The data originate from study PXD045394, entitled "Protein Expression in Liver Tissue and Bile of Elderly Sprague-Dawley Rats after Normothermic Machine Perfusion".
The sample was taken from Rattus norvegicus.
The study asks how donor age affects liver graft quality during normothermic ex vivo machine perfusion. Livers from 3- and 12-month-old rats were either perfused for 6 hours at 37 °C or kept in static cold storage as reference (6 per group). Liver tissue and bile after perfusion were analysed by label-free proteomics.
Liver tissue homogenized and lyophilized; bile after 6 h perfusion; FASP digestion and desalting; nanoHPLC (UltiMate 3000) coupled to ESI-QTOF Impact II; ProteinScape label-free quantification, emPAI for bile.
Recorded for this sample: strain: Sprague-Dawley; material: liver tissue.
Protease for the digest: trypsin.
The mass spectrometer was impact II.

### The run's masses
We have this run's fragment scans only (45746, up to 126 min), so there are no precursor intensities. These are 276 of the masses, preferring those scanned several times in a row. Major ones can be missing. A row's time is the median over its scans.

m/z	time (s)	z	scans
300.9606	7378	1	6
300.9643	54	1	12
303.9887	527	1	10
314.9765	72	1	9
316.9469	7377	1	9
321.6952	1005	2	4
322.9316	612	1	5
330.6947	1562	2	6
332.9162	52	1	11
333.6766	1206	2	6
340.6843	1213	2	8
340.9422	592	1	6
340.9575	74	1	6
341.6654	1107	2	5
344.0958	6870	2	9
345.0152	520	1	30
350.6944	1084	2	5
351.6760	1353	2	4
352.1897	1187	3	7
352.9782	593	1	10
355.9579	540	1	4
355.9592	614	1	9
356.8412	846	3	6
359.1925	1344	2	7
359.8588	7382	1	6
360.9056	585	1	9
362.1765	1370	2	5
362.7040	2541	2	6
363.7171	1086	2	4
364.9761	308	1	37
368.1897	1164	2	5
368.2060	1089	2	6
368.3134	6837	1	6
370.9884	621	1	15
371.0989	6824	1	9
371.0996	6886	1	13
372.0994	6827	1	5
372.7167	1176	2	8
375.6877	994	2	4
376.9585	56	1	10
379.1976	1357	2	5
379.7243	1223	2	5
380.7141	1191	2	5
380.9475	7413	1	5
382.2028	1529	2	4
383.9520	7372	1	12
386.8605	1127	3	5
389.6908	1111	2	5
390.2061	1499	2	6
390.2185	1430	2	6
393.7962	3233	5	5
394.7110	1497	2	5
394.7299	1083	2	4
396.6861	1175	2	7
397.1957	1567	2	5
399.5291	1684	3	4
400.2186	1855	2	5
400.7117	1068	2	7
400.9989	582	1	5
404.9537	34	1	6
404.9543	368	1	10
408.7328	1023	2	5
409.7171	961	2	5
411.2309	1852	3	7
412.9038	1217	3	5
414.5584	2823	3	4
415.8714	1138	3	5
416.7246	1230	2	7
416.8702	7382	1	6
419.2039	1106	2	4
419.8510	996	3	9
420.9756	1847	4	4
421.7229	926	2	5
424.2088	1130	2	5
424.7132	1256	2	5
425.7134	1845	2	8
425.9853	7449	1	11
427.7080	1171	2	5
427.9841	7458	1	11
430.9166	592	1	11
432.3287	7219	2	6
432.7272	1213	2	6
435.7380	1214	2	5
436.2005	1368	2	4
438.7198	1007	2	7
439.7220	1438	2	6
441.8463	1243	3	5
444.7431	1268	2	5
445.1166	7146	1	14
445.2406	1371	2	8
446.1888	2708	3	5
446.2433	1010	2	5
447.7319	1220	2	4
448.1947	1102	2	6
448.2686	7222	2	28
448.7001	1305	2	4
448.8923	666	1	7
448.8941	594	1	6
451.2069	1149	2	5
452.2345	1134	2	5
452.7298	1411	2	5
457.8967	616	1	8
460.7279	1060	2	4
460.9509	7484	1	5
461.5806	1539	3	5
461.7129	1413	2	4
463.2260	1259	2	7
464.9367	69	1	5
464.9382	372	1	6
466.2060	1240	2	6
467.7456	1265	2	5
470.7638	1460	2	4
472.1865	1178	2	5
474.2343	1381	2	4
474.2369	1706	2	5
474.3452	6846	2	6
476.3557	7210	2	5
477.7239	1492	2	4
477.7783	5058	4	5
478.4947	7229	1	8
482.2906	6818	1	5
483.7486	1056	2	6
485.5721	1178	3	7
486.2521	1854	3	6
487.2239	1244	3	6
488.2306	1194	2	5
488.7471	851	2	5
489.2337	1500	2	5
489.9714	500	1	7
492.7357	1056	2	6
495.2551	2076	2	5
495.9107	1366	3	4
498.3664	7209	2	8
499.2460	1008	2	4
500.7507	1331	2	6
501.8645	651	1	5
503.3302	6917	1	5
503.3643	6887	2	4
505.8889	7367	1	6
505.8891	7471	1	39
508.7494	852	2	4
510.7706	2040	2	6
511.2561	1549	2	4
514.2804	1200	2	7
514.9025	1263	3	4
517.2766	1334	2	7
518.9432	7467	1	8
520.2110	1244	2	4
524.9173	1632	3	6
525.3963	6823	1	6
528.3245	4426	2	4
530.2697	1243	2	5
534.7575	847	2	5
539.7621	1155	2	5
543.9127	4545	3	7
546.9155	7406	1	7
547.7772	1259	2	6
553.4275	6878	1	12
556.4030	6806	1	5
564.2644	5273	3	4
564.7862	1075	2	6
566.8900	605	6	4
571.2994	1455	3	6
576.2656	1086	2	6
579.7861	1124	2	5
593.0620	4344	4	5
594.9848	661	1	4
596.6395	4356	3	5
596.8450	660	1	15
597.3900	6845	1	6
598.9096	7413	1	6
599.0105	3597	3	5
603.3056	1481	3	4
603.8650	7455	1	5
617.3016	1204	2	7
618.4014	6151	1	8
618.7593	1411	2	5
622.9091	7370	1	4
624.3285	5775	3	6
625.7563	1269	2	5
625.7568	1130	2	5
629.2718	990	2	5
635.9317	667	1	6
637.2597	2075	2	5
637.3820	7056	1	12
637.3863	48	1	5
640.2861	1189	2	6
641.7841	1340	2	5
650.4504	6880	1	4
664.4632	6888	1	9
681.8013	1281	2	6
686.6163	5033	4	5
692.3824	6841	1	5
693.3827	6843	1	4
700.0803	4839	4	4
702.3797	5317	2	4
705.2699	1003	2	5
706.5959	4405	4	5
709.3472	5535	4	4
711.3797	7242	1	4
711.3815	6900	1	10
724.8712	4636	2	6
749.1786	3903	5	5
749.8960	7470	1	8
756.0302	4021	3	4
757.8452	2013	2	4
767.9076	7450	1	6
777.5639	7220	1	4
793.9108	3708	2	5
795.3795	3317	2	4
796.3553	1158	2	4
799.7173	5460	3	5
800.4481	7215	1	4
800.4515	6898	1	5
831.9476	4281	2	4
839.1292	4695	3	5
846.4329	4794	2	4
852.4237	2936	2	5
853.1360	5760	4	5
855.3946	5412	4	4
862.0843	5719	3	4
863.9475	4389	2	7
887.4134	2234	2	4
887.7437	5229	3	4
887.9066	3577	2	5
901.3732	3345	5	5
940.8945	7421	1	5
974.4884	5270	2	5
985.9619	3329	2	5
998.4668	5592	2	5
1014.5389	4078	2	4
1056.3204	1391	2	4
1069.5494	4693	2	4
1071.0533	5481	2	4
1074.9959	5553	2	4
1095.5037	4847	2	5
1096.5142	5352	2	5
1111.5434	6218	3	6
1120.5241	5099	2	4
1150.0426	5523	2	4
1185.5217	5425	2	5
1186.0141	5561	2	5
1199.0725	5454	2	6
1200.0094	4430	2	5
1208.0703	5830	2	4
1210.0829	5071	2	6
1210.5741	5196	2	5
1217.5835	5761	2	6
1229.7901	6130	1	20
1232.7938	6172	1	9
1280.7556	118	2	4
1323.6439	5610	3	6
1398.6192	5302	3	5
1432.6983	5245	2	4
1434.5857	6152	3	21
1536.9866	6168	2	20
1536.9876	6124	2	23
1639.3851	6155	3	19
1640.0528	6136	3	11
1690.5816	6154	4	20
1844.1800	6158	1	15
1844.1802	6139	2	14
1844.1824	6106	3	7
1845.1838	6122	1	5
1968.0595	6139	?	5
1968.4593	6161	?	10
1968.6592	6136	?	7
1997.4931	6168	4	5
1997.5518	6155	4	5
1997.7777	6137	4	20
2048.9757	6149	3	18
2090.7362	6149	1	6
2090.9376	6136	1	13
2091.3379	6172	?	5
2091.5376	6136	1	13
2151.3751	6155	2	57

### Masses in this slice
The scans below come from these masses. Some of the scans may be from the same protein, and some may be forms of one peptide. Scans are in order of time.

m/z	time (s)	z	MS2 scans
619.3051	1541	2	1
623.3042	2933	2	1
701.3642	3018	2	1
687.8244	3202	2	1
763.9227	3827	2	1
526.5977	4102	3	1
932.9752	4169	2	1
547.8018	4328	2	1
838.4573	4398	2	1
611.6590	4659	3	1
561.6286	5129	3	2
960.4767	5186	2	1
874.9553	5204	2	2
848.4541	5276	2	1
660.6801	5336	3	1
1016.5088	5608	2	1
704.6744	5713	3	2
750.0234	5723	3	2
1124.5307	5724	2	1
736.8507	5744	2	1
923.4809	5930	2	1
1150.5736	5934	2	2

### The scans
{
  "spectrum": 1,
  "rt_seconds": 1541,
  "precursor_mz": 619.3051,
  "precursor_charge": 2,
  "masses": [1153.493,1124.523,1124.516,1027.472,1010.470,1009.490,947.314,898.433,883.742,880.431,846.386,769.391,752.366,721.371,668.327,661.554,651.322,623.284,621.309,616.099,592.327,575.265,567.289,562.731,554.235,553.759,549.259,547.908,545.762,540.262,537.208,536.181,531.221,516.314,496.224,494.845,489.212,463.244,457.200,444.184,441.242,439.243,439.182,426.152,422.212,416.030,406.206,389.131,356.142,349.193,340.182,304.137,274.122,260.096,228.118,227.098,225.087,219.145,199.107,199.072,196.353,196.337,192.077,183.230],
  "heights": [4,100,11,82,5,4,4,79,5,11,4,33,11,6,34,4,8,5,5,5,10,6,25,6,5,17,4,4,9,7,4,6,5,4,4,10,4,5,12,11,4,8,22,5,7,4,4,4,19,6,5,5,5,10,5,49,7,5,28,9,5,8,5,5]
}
Peptide call: LPEETTQTYR
Confidence in the match: 99%
Protein: Aldehyde oxidase 1 (Aox1, Q9Z0U5)
Peaks accounted for:
  340.182 b3
  553.759 y9-H2O²⁺
  567.289 y4
  651.322 y5-NH3
  668.327 y5
  752.366 y6-NH3
  769.391 y6
  880.431 y7-H2O
  898.433 y7
  1027.472 y8
  1124.523 y9

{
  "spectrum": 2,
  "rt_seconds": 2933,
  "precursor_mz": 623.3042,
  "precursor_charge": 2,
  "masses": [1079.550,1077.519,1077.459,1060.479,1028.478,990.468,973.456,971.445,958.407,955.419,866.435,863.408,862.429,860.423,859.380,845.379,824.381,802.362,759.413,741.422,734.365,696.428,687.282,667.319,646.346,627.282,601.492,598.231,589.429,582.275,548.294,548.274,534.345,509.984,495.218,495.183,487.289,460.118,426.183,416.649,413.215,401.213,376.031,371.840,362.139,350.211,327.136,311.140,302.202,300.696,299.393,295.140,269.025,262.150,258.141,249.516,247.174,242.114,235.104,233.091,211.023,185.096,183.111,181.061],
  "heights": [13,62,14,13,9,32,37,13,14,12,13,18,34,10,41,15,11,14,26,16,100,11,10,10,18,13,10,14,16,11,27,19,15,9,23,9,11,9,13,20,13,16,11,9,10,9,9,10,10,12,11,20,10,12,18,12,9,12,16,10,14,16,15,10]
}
Peptide call: APSQQWMELR
Confidence in the match: 99%
Protein: 5-hydroxyisourate hydrolase (RGD1309350_predicted, A6HXK1)
Peaks accounted for:
  495.218 b5-NH3
  548.294 y4
  734.365 y5
  862.429 y6
  958.407 b8
  973.456 y7-NH3
  990.468 y7
  1060.479 y8-NH3
  1077.519 y8

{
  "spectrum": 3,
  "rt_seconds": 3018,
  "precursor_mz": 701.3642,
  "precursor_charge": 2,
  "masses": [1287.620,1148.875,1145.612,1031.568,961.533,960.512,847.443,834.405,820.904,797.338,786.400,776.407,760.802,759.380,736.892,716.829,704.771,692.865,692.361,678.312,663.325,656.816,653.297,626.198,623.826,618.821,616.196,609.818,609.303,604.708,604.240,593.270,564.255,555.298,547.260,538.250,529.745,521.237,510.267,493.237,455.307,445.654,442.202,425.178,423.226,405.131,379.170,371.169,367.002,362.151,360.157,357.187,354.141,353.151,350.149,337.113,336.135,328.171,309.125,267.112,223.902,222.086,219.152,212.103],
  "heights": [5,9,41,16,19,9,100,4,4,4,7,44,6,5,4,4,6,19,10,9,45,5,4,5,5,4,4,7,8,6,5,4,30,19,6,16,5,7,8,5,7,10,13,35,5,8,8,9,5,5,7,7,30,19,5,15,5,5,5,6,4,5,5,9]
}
Peptide call: QQNALAIVNSGMR
Confidence in the match: 99%
Protein: Aldehyde oxidase 1 (Aox1, Q9Z0U5)
Peaks accounted for:
  353.151 b3-H2O
  354.141 b3-NH3
  371.169 b3
  425.178 b4-NH3
  442.202 b4
  564.255 y5
  609.303 b6-NH3
  663.325 y6
  692.361 prec-H2O²⁺
  759.380 y7-NH3
  776.407 y7
  847.443 y8
  1031.568 y10
  1145.612 y11

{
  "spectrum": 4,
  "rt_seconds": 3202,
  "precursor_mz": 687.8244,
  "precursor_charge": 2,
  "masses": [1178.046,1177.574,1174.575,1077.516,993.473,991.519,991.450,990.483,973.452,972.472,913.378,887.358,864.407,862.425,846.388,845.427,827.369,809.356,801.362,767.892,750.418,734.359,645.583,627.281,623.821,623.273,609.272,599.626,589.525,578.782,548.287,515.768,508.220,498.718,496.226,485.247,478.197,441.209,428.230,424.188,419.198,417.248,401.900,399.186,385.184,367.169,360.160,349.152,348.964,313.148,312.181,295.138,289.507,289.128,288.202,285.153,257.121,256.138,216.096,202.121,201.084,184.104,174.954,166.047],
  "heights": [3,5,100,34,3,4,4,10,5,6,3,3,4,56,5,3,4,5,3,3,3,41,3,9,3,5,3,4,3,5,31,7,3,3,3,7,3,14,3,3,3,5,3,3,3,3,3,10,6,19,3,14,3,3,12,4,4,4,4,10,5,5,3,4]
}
Compared with scan 2, the neutral mass is about 129.04 Da heavier. Recurring here: that scan's y4, y5, y6, y7 and y8.
Peptide call: EAPSQQWMELR
Confidence in the match: 99%
Protein: 5-hydroxyisourate hydrolase (RGD1309350_predicted, A6HXK1)
Peaks accounted for:
  201.084 b2
  288.202 y2
  295.138 internal PSQ-H2O
  313.148 internal PSQ
  417.248 y3
  441.209 internal PSQQ
  548.287 y4
  578.782 y9-H2O²⁺
  623.273 b6-H2O
  734.359 y5
  809.356 b7-H2O
  827.369 b7
  862.425 y6
  972.472 y7-H2O
  973.452 y7-NH3
  990.483 y7
  1077.516 y8
  1174.575 y9

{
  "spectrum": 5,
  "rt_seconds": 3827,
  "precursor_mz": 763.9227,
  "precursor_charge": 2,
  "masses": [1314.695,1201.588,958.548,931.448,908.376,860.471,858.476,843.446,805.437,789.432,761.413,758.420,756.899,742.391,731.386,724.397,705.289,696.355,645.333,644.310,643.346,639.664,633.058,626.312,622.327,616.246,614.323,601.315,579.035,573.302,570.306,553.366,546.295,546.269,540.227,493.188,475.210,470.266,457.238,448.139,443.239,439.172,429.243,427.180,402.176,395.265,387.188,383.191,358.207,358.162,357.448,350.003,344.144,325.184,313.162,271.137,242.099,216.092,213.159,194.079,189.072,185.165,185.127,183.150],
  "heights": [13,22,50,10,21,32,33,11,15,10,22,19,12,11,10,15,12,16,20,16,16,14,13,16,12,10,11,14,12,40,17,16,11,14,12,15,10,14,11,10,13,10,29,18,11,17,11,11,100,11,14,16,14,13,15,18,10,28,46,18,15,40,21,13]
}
Peptide call: LVLDEVTLAGSAPGGK
Confidence in the match: 90%
Protein: Aldehyde oxidase 1 (Aox1, Q9Z0U5)
Peaks accounted for:
  185.165 a2
  213.159 b2
  344.144 internal DEV
  358.162 internal LDE
  358.207 y4
  429.243 y5
  470.266 y11-H2O²⁺
  570.306 b5
  573.302 y7
  601.315 y13²⁺
  858.476 y10
  1201.588 y13
  1314.695 y14

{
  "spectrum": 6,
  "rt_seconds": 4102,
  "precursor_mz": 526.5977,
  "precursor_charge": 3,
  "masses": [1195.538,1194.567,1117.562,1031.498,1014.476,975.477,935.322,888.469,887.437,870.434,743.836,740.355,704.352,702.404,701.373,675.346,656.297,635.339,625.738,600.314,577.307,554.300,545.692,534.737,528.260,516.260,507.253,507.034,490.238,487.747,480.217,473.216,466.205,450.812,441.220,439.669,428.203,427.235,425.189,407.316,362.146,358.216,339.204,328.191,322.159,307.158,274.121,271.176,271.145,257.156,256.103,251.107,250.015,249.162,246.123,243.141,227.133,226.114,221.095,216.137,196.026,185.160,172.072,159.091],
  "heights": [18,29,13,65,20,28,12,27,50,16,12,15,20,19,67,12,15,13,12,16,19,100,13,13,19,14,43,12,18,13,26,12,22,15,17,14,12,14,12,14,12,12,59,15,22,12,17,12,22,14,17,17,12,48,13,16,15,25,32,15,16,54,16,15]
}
Peptide call: GNVLYGSWFEHIR
Confidence in the match: 99%
Protein: Sulfotransferase 2A1 (Sult2a1, P15709)
Peaks accounted for:
  159.091 immonium W
  172.072 b2
  243.141 a3
  271.145 b3
  271.176 y2-NH3
  487.747 y7²⁺
  507.253 y8-H2O²⁺
  516.260 y8²⁺
  554.300 y4
  701.373 y5
  870.434 y6-NH3
  887.437 y6
  1014.476 y8-NH3
  1031.498 y8
  1194.567 y9

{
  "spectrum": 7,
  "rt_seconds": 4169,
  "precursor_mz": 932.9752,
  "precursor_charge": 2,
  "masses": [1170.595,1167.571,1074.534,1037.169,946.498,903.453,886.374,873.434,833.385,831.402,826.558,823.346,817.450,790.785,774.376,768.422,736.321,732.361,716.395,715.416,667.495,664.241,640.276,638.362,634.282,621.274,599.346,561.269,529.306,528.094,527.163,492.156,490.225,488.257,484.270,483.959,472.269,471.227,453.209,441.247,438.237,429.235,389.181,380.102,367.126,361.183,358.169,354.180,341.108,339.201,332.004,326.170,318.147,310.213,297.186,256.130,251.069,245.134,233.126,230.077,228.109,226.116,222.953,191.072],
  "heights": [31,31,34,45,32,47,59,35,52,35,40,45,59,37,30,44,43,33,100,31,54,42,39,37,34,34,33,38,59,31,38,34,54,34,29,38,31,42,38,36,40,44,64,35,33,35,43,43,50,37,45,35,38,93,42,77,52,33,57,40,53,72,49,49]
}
Peptide call: YPGAPIVMGYTSVGPEVK
Confidence in the match: 90%
Protein: Aldehyde oxidase 1 (Aox1, Q9Z0U5)
Peaks accounted for:
  233.126 a2
  318.147 b3
  389.181 b4
  472.269 y4
  529.306 y5
  1167.571 y11

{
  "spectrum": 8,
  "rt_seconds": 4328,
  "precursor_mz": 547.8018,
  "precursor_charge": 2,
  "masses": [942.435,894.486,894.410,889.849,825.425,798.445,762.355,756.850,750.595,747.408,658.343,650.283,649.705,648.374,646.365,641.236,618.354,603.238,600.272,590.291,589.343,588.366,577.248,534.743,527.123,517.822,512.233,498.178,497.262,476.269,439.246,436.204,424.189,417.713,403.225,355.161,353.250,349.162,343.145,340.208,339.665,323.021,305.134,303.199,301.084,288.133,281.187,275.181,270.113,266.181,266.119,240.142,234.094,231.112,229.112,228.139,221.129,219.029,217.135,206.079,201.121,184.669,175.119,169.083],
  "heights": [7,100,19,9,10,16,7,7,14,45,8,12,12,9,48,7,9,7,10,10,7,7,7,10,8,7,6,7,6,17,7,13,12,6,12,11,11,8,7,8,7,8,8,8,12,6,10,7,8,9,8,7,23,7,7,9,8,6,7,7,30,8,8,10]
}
Peptide call: SIFTGIGLMR
Confidence in the match: 99%
Protein: Sulfotransferase 2A1 (Sult2a1, P15709)
Peaks accounted for:
  175.119 y1
  201.121 b2
  476.269 y4
  589.343 y5
  646.365 y6
  658.343 b7-H2O
  747.408 y7
  894.486 y8

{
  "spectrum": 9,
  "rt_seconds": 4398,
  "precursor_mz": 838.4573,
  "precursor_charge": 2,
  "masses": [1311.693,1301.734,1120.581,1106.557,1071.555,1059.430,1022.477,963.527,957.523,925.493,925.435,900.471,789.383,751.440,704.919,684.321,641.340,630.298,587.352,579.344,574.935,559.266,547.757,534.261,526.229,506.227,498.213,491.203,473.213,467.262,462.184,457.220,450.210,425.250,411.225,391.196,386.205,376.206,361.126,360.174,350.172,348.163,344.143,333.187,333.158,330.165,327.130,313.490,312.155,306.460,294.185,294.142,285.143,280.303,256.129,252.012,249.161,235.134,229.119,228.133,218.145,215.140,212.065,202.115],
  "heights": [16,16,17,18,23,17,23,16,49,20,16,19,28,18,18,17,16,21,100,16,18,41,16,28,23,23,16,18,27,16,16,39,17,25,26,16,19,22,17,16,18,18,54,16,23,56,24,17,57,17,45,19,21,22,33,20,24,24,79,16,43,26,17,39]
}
Peptide call: ELSILYGGVGPTTIGAK
Confidence in the match: 60%
Protein: Aldehyde oxidase 1 (Aox1, Q9Z0U5), if the peptide is right
Peaks accounted for:
  215.140 a2
  312.155 b3-H2O
  330.165 b3
  957.523 y11
  1120.581 y12

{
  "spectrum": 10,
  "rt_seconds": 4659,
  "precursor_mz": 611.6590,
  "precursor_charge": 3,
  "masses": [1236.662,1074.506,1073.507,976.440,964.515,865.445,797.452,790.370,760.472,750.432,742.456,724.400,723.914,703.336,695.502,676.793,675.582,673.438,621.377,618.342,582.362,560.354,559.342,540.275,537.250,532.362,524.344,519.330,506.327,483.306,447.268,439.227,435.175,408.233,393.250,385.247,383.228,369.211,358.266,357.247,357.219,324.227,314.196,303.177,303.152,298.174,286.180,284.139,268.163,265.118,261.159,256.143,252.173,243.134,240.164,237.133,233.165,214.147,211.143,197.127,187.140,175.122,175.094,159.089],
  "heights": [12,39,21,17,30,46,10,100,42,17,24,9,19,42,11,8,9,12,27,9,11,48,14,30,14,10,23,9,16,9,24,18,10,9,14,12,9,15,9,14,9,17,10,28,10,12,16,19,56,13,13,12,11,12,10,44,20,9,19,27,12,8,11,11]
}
Peptide call: HVPLLLSPWSYTTYR
Confidence in the match: 99%
Protein: 5-hydroxyisourate hydrolase (RGD1309350_predicted, A6HXK1)
Peaks accounted for:
  159.089 immonium W
  175.122 y1
  237.133 b2
  298.174 internal LSP
  324.227 internal PLL
  439.227 y3
  447.268 b4
  524.344 internal PLLLS
  532.362 a5
  537.250 y8²⁺
  540.275 y4
  560.354 b5
  673.438 b6
  703.336 y5
  742.456 b7-H2O
  760.472 b7
  790.370 y6
  976.440 y7
  1073.507 y8

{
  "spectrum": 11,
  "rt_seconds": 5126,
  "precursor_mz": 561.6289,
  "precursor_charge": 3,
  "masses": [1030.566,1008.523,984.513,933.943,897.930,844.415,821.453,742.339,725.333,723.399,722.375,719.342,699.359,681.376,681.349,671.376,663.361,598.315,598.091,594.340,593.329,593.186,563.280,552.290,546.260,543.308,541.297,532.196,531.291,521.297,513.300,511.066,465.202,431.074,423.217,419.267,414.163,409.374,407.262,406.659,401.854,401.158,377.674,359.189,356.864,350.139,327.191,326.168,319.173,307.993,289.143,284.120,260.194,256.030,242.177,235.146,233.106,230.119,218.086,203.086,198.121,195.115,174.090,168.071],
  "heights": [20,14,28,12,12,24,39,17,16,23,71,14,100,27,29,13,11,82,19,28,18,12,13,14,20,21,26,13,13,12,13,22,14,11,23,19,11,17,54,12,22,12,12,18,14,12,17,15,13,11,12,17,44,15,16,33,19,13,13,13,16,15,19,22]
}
Peptide call: KPDSLGTYVEWFLK
Confidence in the match: 99%
Protein: Sulfotransferase 2A1 (Sult2a1, P15709) (or a close relative)
Peaks accounted for:
  260.194 y2
  359.189 internal SLGT
  407.262 y3
  513.300 a5
  541.297 b5
  563.280 y9-NH3²⁺
  593.329 y4
  598.315 b6
  681.349 b7-H2O
  699.359 b7
  722.375 y5
  821.453 y6
  844.415 b8-H2O
  984.513 y7

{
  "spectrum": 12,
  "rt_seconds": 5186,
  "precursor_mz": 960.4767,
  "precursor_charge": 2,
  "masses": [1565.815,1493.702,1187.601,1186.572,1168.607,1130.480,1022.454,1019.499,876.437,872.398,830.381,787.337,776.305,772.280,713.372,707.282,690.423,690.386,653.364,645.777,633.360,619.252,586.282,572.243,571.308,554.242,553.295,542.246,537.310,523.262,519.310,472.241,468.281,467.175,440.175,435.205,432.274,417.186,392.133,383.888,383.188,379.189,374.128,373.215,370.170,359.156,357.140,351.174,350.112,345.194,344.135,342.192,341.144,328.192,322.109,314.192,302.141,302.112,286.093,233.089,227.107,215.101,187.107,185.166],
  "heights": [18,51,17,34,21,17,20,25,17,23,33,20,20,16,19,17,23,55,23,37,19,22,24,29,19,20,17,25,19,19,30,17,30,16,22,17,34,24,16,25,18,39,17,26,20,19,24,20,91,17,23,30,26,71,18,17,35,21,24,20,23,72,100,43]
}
Peptide call: DVLVSGYYFWGNSTLAK
Confidence in the match: 99%
Protein: Sulfotransferase 2A1 (Sult2a1, P15709)
Peaks accounted for:
  187.107 a2
  215.101 b2
  328.192 b3
  432.274 y4
  519.310 y5
  553.295 b6-H2O
  554.242 internal YFWG
  571.308 b6
  633.360 y6
  690.386 y7
  1186.572 y10
  1493.702 y13

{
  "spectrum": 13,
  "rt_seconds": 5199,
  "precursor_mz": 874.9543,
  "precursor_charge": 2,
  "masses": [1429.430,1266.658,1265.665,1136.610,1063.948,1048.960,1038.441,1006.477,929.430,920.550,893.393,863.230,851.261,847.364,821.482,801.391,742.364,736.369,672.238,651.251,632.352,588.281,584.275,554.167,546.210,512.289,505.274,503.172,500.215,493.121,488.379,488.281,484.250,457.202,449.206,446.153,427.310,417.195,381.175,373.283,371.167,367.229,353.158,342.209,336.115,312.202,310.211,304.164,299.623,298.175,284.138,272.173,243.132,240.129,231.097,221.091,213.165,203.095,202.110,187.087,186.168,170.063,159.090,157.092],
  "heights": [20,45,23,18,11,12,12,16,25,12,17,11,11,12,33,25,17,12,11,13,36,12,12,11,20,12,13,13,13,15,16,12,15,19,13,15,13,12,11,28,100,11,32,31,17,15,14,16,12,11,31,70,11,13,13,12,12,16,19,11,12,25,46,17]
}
Peptide call: SPWIETDVGYDILIK
Confidence in the match: 90%
Protein: a variant or close relative of Sulfotransferase 2A1 (Sult2a1, P15709)
Peaks accounted for:
  159.090 immonium W
  353.158 b3-H2O
  371.167 b3
  373.283 y3
  449.206 internal GYDI
  484.250 b4
  821.482 y7
  920.550 y8
  1136.610 y10
  1265.665 y11

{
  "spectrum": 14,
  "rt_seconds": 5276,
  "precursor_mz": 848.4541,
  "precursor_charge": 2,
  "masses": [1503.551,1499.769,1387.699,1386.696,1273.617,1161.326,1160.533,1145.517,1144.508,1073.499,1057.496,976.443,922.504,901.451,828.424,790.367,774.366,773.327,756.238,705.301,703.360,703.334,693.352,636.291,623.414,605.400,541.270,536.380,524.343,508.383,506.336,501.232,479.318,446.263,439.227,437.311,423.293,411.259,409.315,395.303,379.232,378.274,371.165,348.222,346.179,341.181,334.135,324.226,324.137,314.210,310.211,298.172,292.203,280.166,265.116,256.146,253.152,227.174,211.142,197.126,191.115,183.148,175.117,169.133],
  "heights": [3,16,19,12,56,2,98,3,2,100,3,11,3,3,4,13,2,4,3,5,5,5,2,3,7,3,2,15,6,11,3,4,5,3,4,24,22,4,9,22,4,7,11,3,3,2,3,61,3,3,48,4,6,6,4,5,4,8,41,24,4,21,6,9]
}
Against scan 10, this peptide measures about 137.06 Da lighter. The peaks in common include that scan's y1, y3, y5, y6, y7 and y8. Shifted by that mass: scan 10's b4 to 310.211 (b3 here), b5 to 423.293 (b4 here), b6 to 536.380 (b5 here), b7 to 623.414 (b6 here).
Peptide call: VPLLLSPWSYTTYR
Confidence in the match: 99%
Protein: 5-hydroxyisourate hydrolase (RGD1309350_predicted, A6HXK1)
Peaks accounted for:
  169.133 a2
  175.117 y1
  183.148 internal PL-CO
  197.126 b2
  211.142 internal PL
  227.174 internal LL
  265.116 internal YT
  280.166 internal LSP-H2O
  292.203 b3-H2O
  298.172 internal LSP
  310.211 b3
  324.226 internal PLL
  411.259 internal LLSP
  423.293 b4
  437.311 internal PLLL
  439.227 y3
  508.383 a5
  524.343 internal PLLLS
  536.380 b5
  605.400 b6-H2O
  623.414 b6
  703.334 y5
  790.367 y6
  976.443 y7
  1073.499 y8
  1160.533 y9
  1273.617 y10
  1386.696 y11
  1387.699 y11 13C
  1499.769 y12

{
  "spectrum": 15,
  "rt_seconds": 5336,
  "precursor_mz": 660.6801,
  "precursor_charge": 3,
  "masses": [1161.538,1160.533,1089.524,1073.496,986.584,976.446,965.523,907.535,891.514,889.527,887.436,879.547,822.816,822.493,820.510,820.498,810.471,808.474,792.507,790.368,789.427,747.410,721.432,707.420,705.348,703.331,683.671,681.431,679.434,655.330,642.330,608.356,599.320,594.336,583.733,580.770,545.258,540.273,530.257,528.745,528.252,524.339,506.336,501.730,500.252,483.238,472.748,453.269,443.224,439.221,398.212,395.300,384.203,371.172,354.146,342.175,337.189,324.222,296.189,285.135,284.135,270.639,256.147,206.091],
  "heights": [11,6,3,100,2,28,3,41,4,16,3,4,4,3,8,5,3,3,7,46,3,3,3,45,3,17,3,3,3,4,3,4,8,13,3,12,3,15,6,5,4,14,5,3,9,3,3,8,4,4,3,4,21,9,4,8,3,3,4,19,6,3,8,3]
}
Against scan 10, the neutral mass is about 147.06 Da heavier. Shared peaks include scan 10's y3, y4, y5, y6, y7 and y8. Moved by the same mass: scan 10's b2 to 384.203 (b3 here), b4 to 594.336 (b5 here), b5 to 707.420 (b6 here), b6 to 820.510 (b7 here), b7 to 907.535 (b8 here).
Peptide call: FHVPLLLSPWSYTTYR
Confidence in the match: 99%
Protein: 5-hydroxyisourate hydrolase (RGD1309350_predicted, A6HXK1)
Peaks accounted for:
  270.639 y4²⁺
  284.135 internal PW
  285.135 b2
  371.172 internal SPW
  384.203 b3
  439.221 y3
  524.339 internal PLLLS
  528.252 y8-H2O²⁺
  528.745 y8-NH3²⁺
  540.273 y4
  580.770 y9²⁺
  594.336 b5
  703.331 y5
  707.420 b6
  790.368 y6
  792.507 a7
  820.510 b7
  889.527 b8-H2O
  907.535 b8
  976.446 y7
  986.584 b9-H2O
  1073.496 y8
  1160.533 y9

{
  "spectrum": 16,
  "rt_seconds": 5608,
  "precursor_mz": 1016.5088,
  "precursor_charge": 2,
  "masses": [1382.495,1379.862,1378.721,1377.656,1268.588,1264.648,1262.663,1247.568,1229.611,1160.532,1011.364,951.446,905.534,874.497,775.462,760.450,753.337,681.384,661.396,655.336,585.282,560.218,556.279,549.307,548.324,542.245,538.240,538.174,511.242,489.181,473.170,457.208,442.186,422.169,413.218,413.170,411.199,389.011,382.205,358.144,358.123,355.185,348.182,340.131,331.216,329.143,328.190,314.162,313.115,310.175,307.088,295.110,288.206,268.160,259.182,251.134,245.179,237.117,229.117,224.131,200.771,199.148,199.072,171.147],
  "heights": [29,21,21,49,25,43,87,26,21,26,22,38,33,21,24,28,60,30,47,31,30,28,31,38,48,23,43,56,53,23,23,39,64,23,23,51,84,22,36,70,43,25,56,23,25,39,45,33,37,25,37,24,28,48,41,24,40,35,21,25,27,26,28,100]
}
Peptide call: VVENNVDPEMMLLPYLR
Confidence in the match: 99%
Protein: Aldehyde oxidase 1 (Aox1, Q9Z0U5)
Peaks accounted for:
  171.147 a2
  199.148 b2
  288.206 y2
  310.175 b3-H2O
  328.190 b3
  358.144 internal PEM
  457.208 internal VENN
  473.170 internal DPEM
  548.324 y4
  556.279 b5
  655.336 b6
  661.396 y5
  753.337 b7-NH3
  905.534 y7
  1262.663 y10

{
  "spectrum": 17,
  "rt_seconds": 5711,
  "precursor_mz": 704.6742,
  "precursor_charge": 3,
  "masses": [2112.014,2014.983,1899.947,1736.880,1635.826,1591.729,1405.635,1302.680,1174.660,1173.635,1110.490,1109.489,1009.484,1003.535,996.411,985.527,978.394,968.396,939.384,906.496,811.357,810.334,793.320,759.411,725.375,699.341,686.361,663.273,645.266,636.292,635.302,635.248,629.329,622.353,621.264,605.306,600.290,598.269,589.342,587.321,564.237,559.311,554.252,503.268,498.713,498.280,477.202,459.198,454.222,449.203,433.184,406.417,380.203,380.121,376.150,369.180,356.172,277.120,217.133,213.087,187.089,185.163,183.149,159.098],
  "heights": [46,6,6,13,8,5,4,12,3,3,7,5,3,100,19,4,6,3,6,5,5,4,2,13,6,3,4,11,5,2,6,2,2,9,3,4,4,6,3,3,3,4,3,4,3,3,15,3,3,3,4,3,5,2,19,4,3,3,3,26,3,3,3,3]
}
Peptide call: PDYTWFEGIPFHAFGISK
Confidence in the match: 99%
Protein: Sulfotransferase 2A1 (Sult2a1, P15709)
Peaks accounted for:
  213.087 b2
  277.120 internal FE
  356.172 internal FHA
  376.150 b3
  449.203 a4
  477.202 b4
  587.321 y11²⁺
  600.290 internal PFHAF
  622.353 y6
  645.266 b5-H2O
  663.273 b5
  725.375 y13²⁺
  759.411 y7
  810.334 b6
  906.496 y8
  939.384 b7
  978.394 b8-H2O
  985.527 y9-H2O
  996.411 b8
  1003.535 y9
  1109.489 b9
  1173.635 y11
  1302.680 y12
  1635.826 y14
  1736.880 y15
  1899.947 y16
  2014.983 y17
  2112.014 prec

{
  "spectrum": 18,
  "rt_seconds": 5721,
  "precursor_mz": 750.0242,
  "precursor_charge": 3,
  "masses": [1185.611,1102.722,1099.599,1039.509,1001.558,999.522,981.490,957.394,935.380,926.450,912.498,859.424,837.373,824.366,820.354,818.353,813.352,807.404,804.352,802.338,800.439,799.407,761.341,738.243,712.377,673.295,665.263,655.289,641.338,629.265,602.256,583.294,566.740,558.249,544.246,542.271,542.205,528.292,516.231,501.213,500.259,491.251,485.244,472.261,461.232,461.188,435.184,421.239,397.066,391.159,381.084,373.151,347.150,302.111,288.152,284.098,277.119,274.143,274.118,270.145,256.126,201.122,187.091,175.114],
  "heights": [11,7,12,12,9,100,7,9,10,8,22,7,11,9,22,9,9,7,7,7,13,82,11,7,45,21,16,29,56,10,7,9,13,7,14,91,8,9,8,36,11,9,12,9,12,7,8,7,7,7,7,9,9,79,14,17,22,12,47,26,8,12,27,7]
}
Peptide call: DWAQTAFDQSVSLSAVGYFR
Confidence in the match: 99%
Protein: Aldehyde oxidase 1 (Aox1, Q9Z0U5)
Peaks accounted for:
  201.122 internal SL
  270.145 internal SLS-H2O
  274.118 a2
  284.098 b2-H2O
  288.152 internal SLS
  302.111 b2
  373.151 b3
  391.159 internal FDQ
  435.184 internal TAFD
  485.244 y3
  500.259 y9²⁺
  501.213 b4
  542.271 y4
  602.256 b5
  641.338 y5
  655.289 b6-H2O
  673.295 b6
  712.377 y6
  799.407 y7
  802.338 b7-H2O
  820.354 b7
  912.498 y8
  935.380 b8
  999.522 y9
  1185.611 y11

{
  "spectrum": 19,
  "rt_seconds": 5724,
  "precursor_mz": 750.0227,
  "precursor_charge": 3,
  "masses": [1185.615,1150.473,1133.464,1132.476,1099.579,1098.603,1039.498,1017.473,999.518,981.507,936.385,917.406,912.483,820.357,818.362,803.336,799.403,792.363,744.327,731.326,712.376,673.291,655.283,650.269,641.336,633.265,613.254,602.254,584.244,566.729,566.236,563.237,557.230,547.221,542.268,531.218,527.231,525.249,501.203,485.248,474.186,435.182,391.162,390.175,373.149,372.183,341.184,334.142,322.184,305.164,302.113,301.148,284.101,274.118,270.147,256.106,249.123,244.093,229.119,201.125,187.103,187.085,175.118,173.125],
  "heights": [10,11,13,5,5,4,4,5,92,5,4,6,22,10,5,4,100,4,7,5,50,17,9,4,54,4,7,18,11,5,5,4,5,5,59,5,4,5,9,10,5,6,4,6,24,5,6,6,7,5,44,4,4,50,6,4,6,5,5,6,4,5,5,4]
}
The same precursor as scan 18 and at about the same time. The peaks in common include scan 18's y3, y4, y5, y6, y7, y8, y9 and y11.
Peptide call: DWAQTAFDQSVSLSAVGYFR
Confidence in the match: 99%
Protein: Aldehyde oxidase 1 (Aox1, Q9Z0U5)
Peaks accounted for:
  175.118 y1
  244.093 internal DQ
  274.118 a2
  284.101 b2-H2O
  301.148 internal AQT
  302.113 b2
  305.164 y2-NH3
  322.184 y2
  372.183 internal AQTA
  373.149 b3
  391.162 internal FDQ
  435.182 internal TAFD
  485.248 y3
  501.203 b4
  525.249 y4-NH3
  542.268 y4
  584.244 b5-H2O
  602.254 b5
  641.336 y5
  655.283 b6-H2O
  673.291 b6
  712.376 y6
  792.363 a7
  799.403 y7
  803.336 b7-NH3
  820.357 b7
  912.483 y8
  981.507 y9-H2O
  999.518 y9
  1098.603 y10
  1132.476 b10-H2O
  1133.464 b10-NH3
  1150.473 b10
  1185.615 y11

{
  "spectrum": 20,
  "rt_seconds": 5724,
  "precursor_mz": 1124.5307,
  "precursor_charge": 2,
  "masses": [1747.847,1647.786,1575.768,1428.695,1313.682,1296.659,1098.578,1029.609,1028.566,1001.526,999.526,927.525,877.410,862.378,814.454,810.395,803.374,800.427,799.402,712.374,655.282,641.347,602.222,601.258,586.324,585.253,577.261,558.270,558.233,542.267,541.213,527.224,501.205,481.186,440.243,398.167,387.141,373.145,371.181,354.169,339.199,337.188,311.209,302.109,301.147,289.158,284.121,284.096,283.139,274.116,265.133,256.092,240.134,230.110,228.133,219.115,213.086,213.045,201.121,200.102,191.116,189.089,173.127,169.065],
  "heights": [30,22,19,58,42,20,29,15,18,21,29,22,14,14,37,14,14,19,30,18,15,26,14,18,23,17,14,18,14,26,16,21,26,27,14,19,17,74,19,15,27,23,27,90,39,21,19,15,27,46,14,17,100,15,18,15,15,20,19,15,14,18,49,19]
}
Same neutral mass as scan 19, at another charge and at about the same time. Shared peaks include scan 19's b2, b3, b4, y4, y5, y6, y7 and y9.
Peptide call: DWAQTAFDQSVSLSAVGYFR
Confidence in the match: 99%
Protein: Aldehyde oxidase 1 (Aox1, Q9Z0U5)
Peaks accounted for:
  228.133 internal AVG
  274.116 a2
  283.139 internal AQT-H2O
  284.096 b2-H2O
  301.147 internal AQT
  302.109 b2
  373.145 b3
  501.205 b4
  542.267 y4
  641.347 y5
  655.282 b6-H2O
  712.374 y6
  799.402 y7
  999.526 y9
  1098.578 y10
  1296.659 y12-NH3
  1313.682 y12
  1428.695 y13
  1575.768 y14
  1747.847 y16

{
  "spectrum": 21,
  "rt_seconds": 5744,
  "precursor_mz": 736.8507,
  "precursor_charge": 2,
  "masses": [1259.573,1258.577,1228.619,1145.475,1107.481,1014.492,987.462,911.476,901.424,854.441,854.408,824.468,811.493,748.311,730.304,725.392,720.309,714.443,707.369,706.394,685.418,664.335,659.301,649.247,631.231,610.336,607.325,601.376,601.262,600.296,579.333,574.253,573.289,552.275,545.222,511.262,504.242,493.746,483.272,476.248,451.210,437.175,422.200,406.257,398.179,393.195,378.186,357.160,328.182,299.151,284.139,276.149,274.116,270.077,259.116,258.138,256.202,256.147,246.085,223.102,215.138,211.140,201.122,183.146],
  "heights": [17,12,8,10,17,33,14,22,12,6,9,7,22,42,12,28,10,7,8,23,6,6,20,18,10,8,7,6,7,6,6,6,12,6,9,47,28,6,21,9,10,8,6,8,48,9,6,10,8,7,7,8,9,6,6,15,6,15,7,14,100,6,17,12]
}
Peptide call: DEPGSYVPWNIPV
Confidence in the match: 90%
Protein: Aldehyde oxidase 1 (Aox1, Q9Z0U5)
Peaks accounted for:
  215.138 y2
  398.179 internal PWN
  504.242 internal PGSYV
  511.262 internal PWNI
  631.231 b6-H2O
  649.247 b6
  725.392 y6
  730.304 b7-H2O
  748.311 b7
  824.468 y7
  1145.475 b10
  1228.619 y11
  1258.577 b11
  1259.573 b11 13C

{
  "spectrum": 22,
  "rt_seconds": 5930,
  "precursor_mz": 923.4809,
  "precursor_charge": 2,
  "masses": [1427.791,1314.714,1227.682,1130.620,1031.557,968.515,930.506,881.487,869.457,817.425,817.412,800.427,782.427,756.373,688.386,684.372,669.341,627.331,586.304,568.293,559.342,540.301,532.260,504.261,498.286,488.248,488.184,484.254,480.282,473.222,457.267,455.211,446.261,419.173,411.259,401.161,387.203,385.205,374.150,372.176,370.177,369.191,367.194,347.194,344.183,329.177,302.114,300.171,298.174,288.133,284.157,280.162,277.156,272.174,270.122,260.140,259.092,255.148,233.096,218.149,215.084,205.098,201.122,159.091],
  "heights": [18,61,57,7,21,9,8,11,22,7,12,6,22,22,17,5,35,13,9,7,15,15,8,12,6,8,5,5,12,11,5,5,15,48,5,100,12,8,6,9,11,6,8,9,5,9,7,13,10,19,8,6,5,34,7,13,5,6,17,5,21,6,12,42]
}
Peptide call: MTWISPVTLEELVEAK
Confidence in the match: 99%
Protein: Aldehyde oxidase 1 (Aox1, Q9Z0U5)
Peaks accounted for:
  159.091 immonium W
  201.122 y2-NH3
  205.098 a2
  215.084 b2-H2O
  218.149 y2
  233.096 b2
  259.092 internal EE
  260.140 internal TW-CO
  270.122 internal TW-H2O
  272.174 internal WI-CO
  280.162 internal ISP-H2O
  284.157 internal SPV
  288.133 internal TW
  298.174 internal ISP
  300.171 internal WI
  329.177 y3-H2O
  347.194 y3
  369.191 internal WIS-H2O
  372.176 internal LEE
  385.205 internal SPVT
  387.203 internal WIS
  401.161 b3-H2O
  411.259 internal PVTL
  419.173 b3
  446.261 y4
  473.222 internal TLEE
  484.254 internal WISP
  488.248 internal TWIS
  504.261 a4
  532.260 b4
  540.301 internal PVTLE
  559.342 y5
  669.341 internal PVTLEE
  688.386 y6
  817.425 y7
  930.506 y8
  1031.557 y9
  1130.620 y10
  1227.682 y11
  1314.714 y12
  1427.791 y13

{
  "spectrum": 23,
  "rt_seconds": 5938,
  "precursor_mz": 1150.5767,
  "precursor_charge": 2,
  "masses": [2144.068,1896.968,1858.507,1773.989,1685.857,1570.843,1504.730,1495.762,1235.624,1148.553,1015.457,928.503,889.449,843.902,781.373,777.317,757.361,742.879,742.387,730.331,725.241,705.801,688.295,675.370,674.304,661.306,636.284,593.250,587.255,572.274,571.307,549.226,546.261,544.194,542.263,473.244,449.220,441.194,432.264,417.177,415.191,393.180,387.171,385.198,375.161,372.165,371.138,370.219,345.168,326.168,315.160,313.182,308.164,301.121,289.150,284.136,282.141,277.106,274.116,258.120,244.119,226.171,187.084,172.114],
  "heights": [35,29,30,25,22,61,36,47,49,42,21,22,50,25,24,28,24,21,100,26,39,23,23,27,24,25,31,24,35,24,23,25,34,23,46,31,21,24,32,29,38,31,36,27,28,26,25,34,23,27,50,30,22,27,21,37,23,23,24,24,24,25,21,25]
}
Peptide call: EFQPLDPTQELIFPPELMR
Confidence in the match: 60%
Protein: Aldehyde oxidase 1 (Aox1, Q9Z0U5) (or a close relative), if the peptide is right
Peaks accounted for:
  387.171 b3-H2O
  730.331 b6
  742.387 y6
  889.449 y7
  1570.843 y13
  1685.857 y14

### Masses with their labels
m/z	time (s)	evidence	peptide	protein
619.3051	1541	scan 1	LPEETTQTYR	Aox1
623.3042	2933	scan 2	APSQQWMELR	5-hydroxyisourate hydrolase (A6HXK1)
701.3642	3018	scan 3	QQNALAIVNSGMR	Aox1
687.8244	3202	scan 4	EAPSQQWMELR	5-hydroxyisourate hydrolase (A6HXK1)
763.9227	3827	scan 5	LVLDEVTLAGSAPGGK	Aox1
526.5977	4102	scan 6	GNVLYGSWFEHIR	Sult2a1
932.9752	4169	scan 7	YPGAPIVMGYTSVGPEVK	Aox1
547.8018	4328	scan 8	SIFTGIGLMR	Sult2a1
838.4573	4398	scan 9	ELSILYGGVGPTTIGAK (uncertain)	Aox1, if the peptide is right
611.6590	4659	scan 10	HVPLLLSPWSYTTYR	5-hydroxyisourate hydrolase (A6HXK1)
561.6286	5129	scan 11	KPDSLGTYVEWFLK	Sult2a1 (or a close relative)
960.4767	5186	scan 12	DVLVSGYYFWGNSTLAK	Sult2a1
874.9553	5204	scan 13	SPWIETDVGYDILIK	a variant or close relative of Sult2a1
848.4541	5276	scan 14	VPLLLSPWSYTTYR	5-hydroxyisourate hydrolase (A6HXK1)
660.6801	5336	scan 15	FHVPLLLSPWSYTTYR	5-hydroxyisourate hydrolase (A6HXK1)
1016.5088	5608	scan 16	VVENNVDPEMMLLPYLR	Aox1
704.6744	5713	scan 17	PDYTWFEGIPFHAFGISK	Sult2a1
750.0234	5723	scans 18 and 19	DWAQTAFDQSVSLSAVGYFR	Aox1
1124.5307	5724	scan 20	DWAQTAFDQSVSLSAVGYFR	Aox1
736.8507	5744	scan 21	DEPGSYVPWNIPV	Aox1
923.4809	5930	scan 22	MTWISPVTLEELVEAK	Aox1
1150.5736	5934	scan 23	EFQPLDPTQELIFPPELMR (uncertain)	Aox1 (or a close relative), if the peptide is right

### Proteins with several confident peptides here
- Scans 1, 3, 5, 7, 16, 18, 19, 20, 21 and 22: 8 peptides of Aldehyde oxidase 1 (Aox1, Q9Z0U5). These scans cover residues 15-31, 240-255, 258-275, 325-334, 433-445, 495-510, 1119-1138 and 1321-1333 of its 1333 residues. Scans 9 and 23 may belong here too.
- Scans 2, 4, 10, 14 and 15: 5 peptides of 5-hydroxyisourate hydrolase (RGD1309350_predicted, A6HXK1). These scans cover residues 73-83 and 142-157 of its 159 residues.
- Scans 6, 8, 11, 12, 13 and 17: 6 peptides of Sulfotransferase 2A1 (Sult2a1, P15709) or of its close relatives.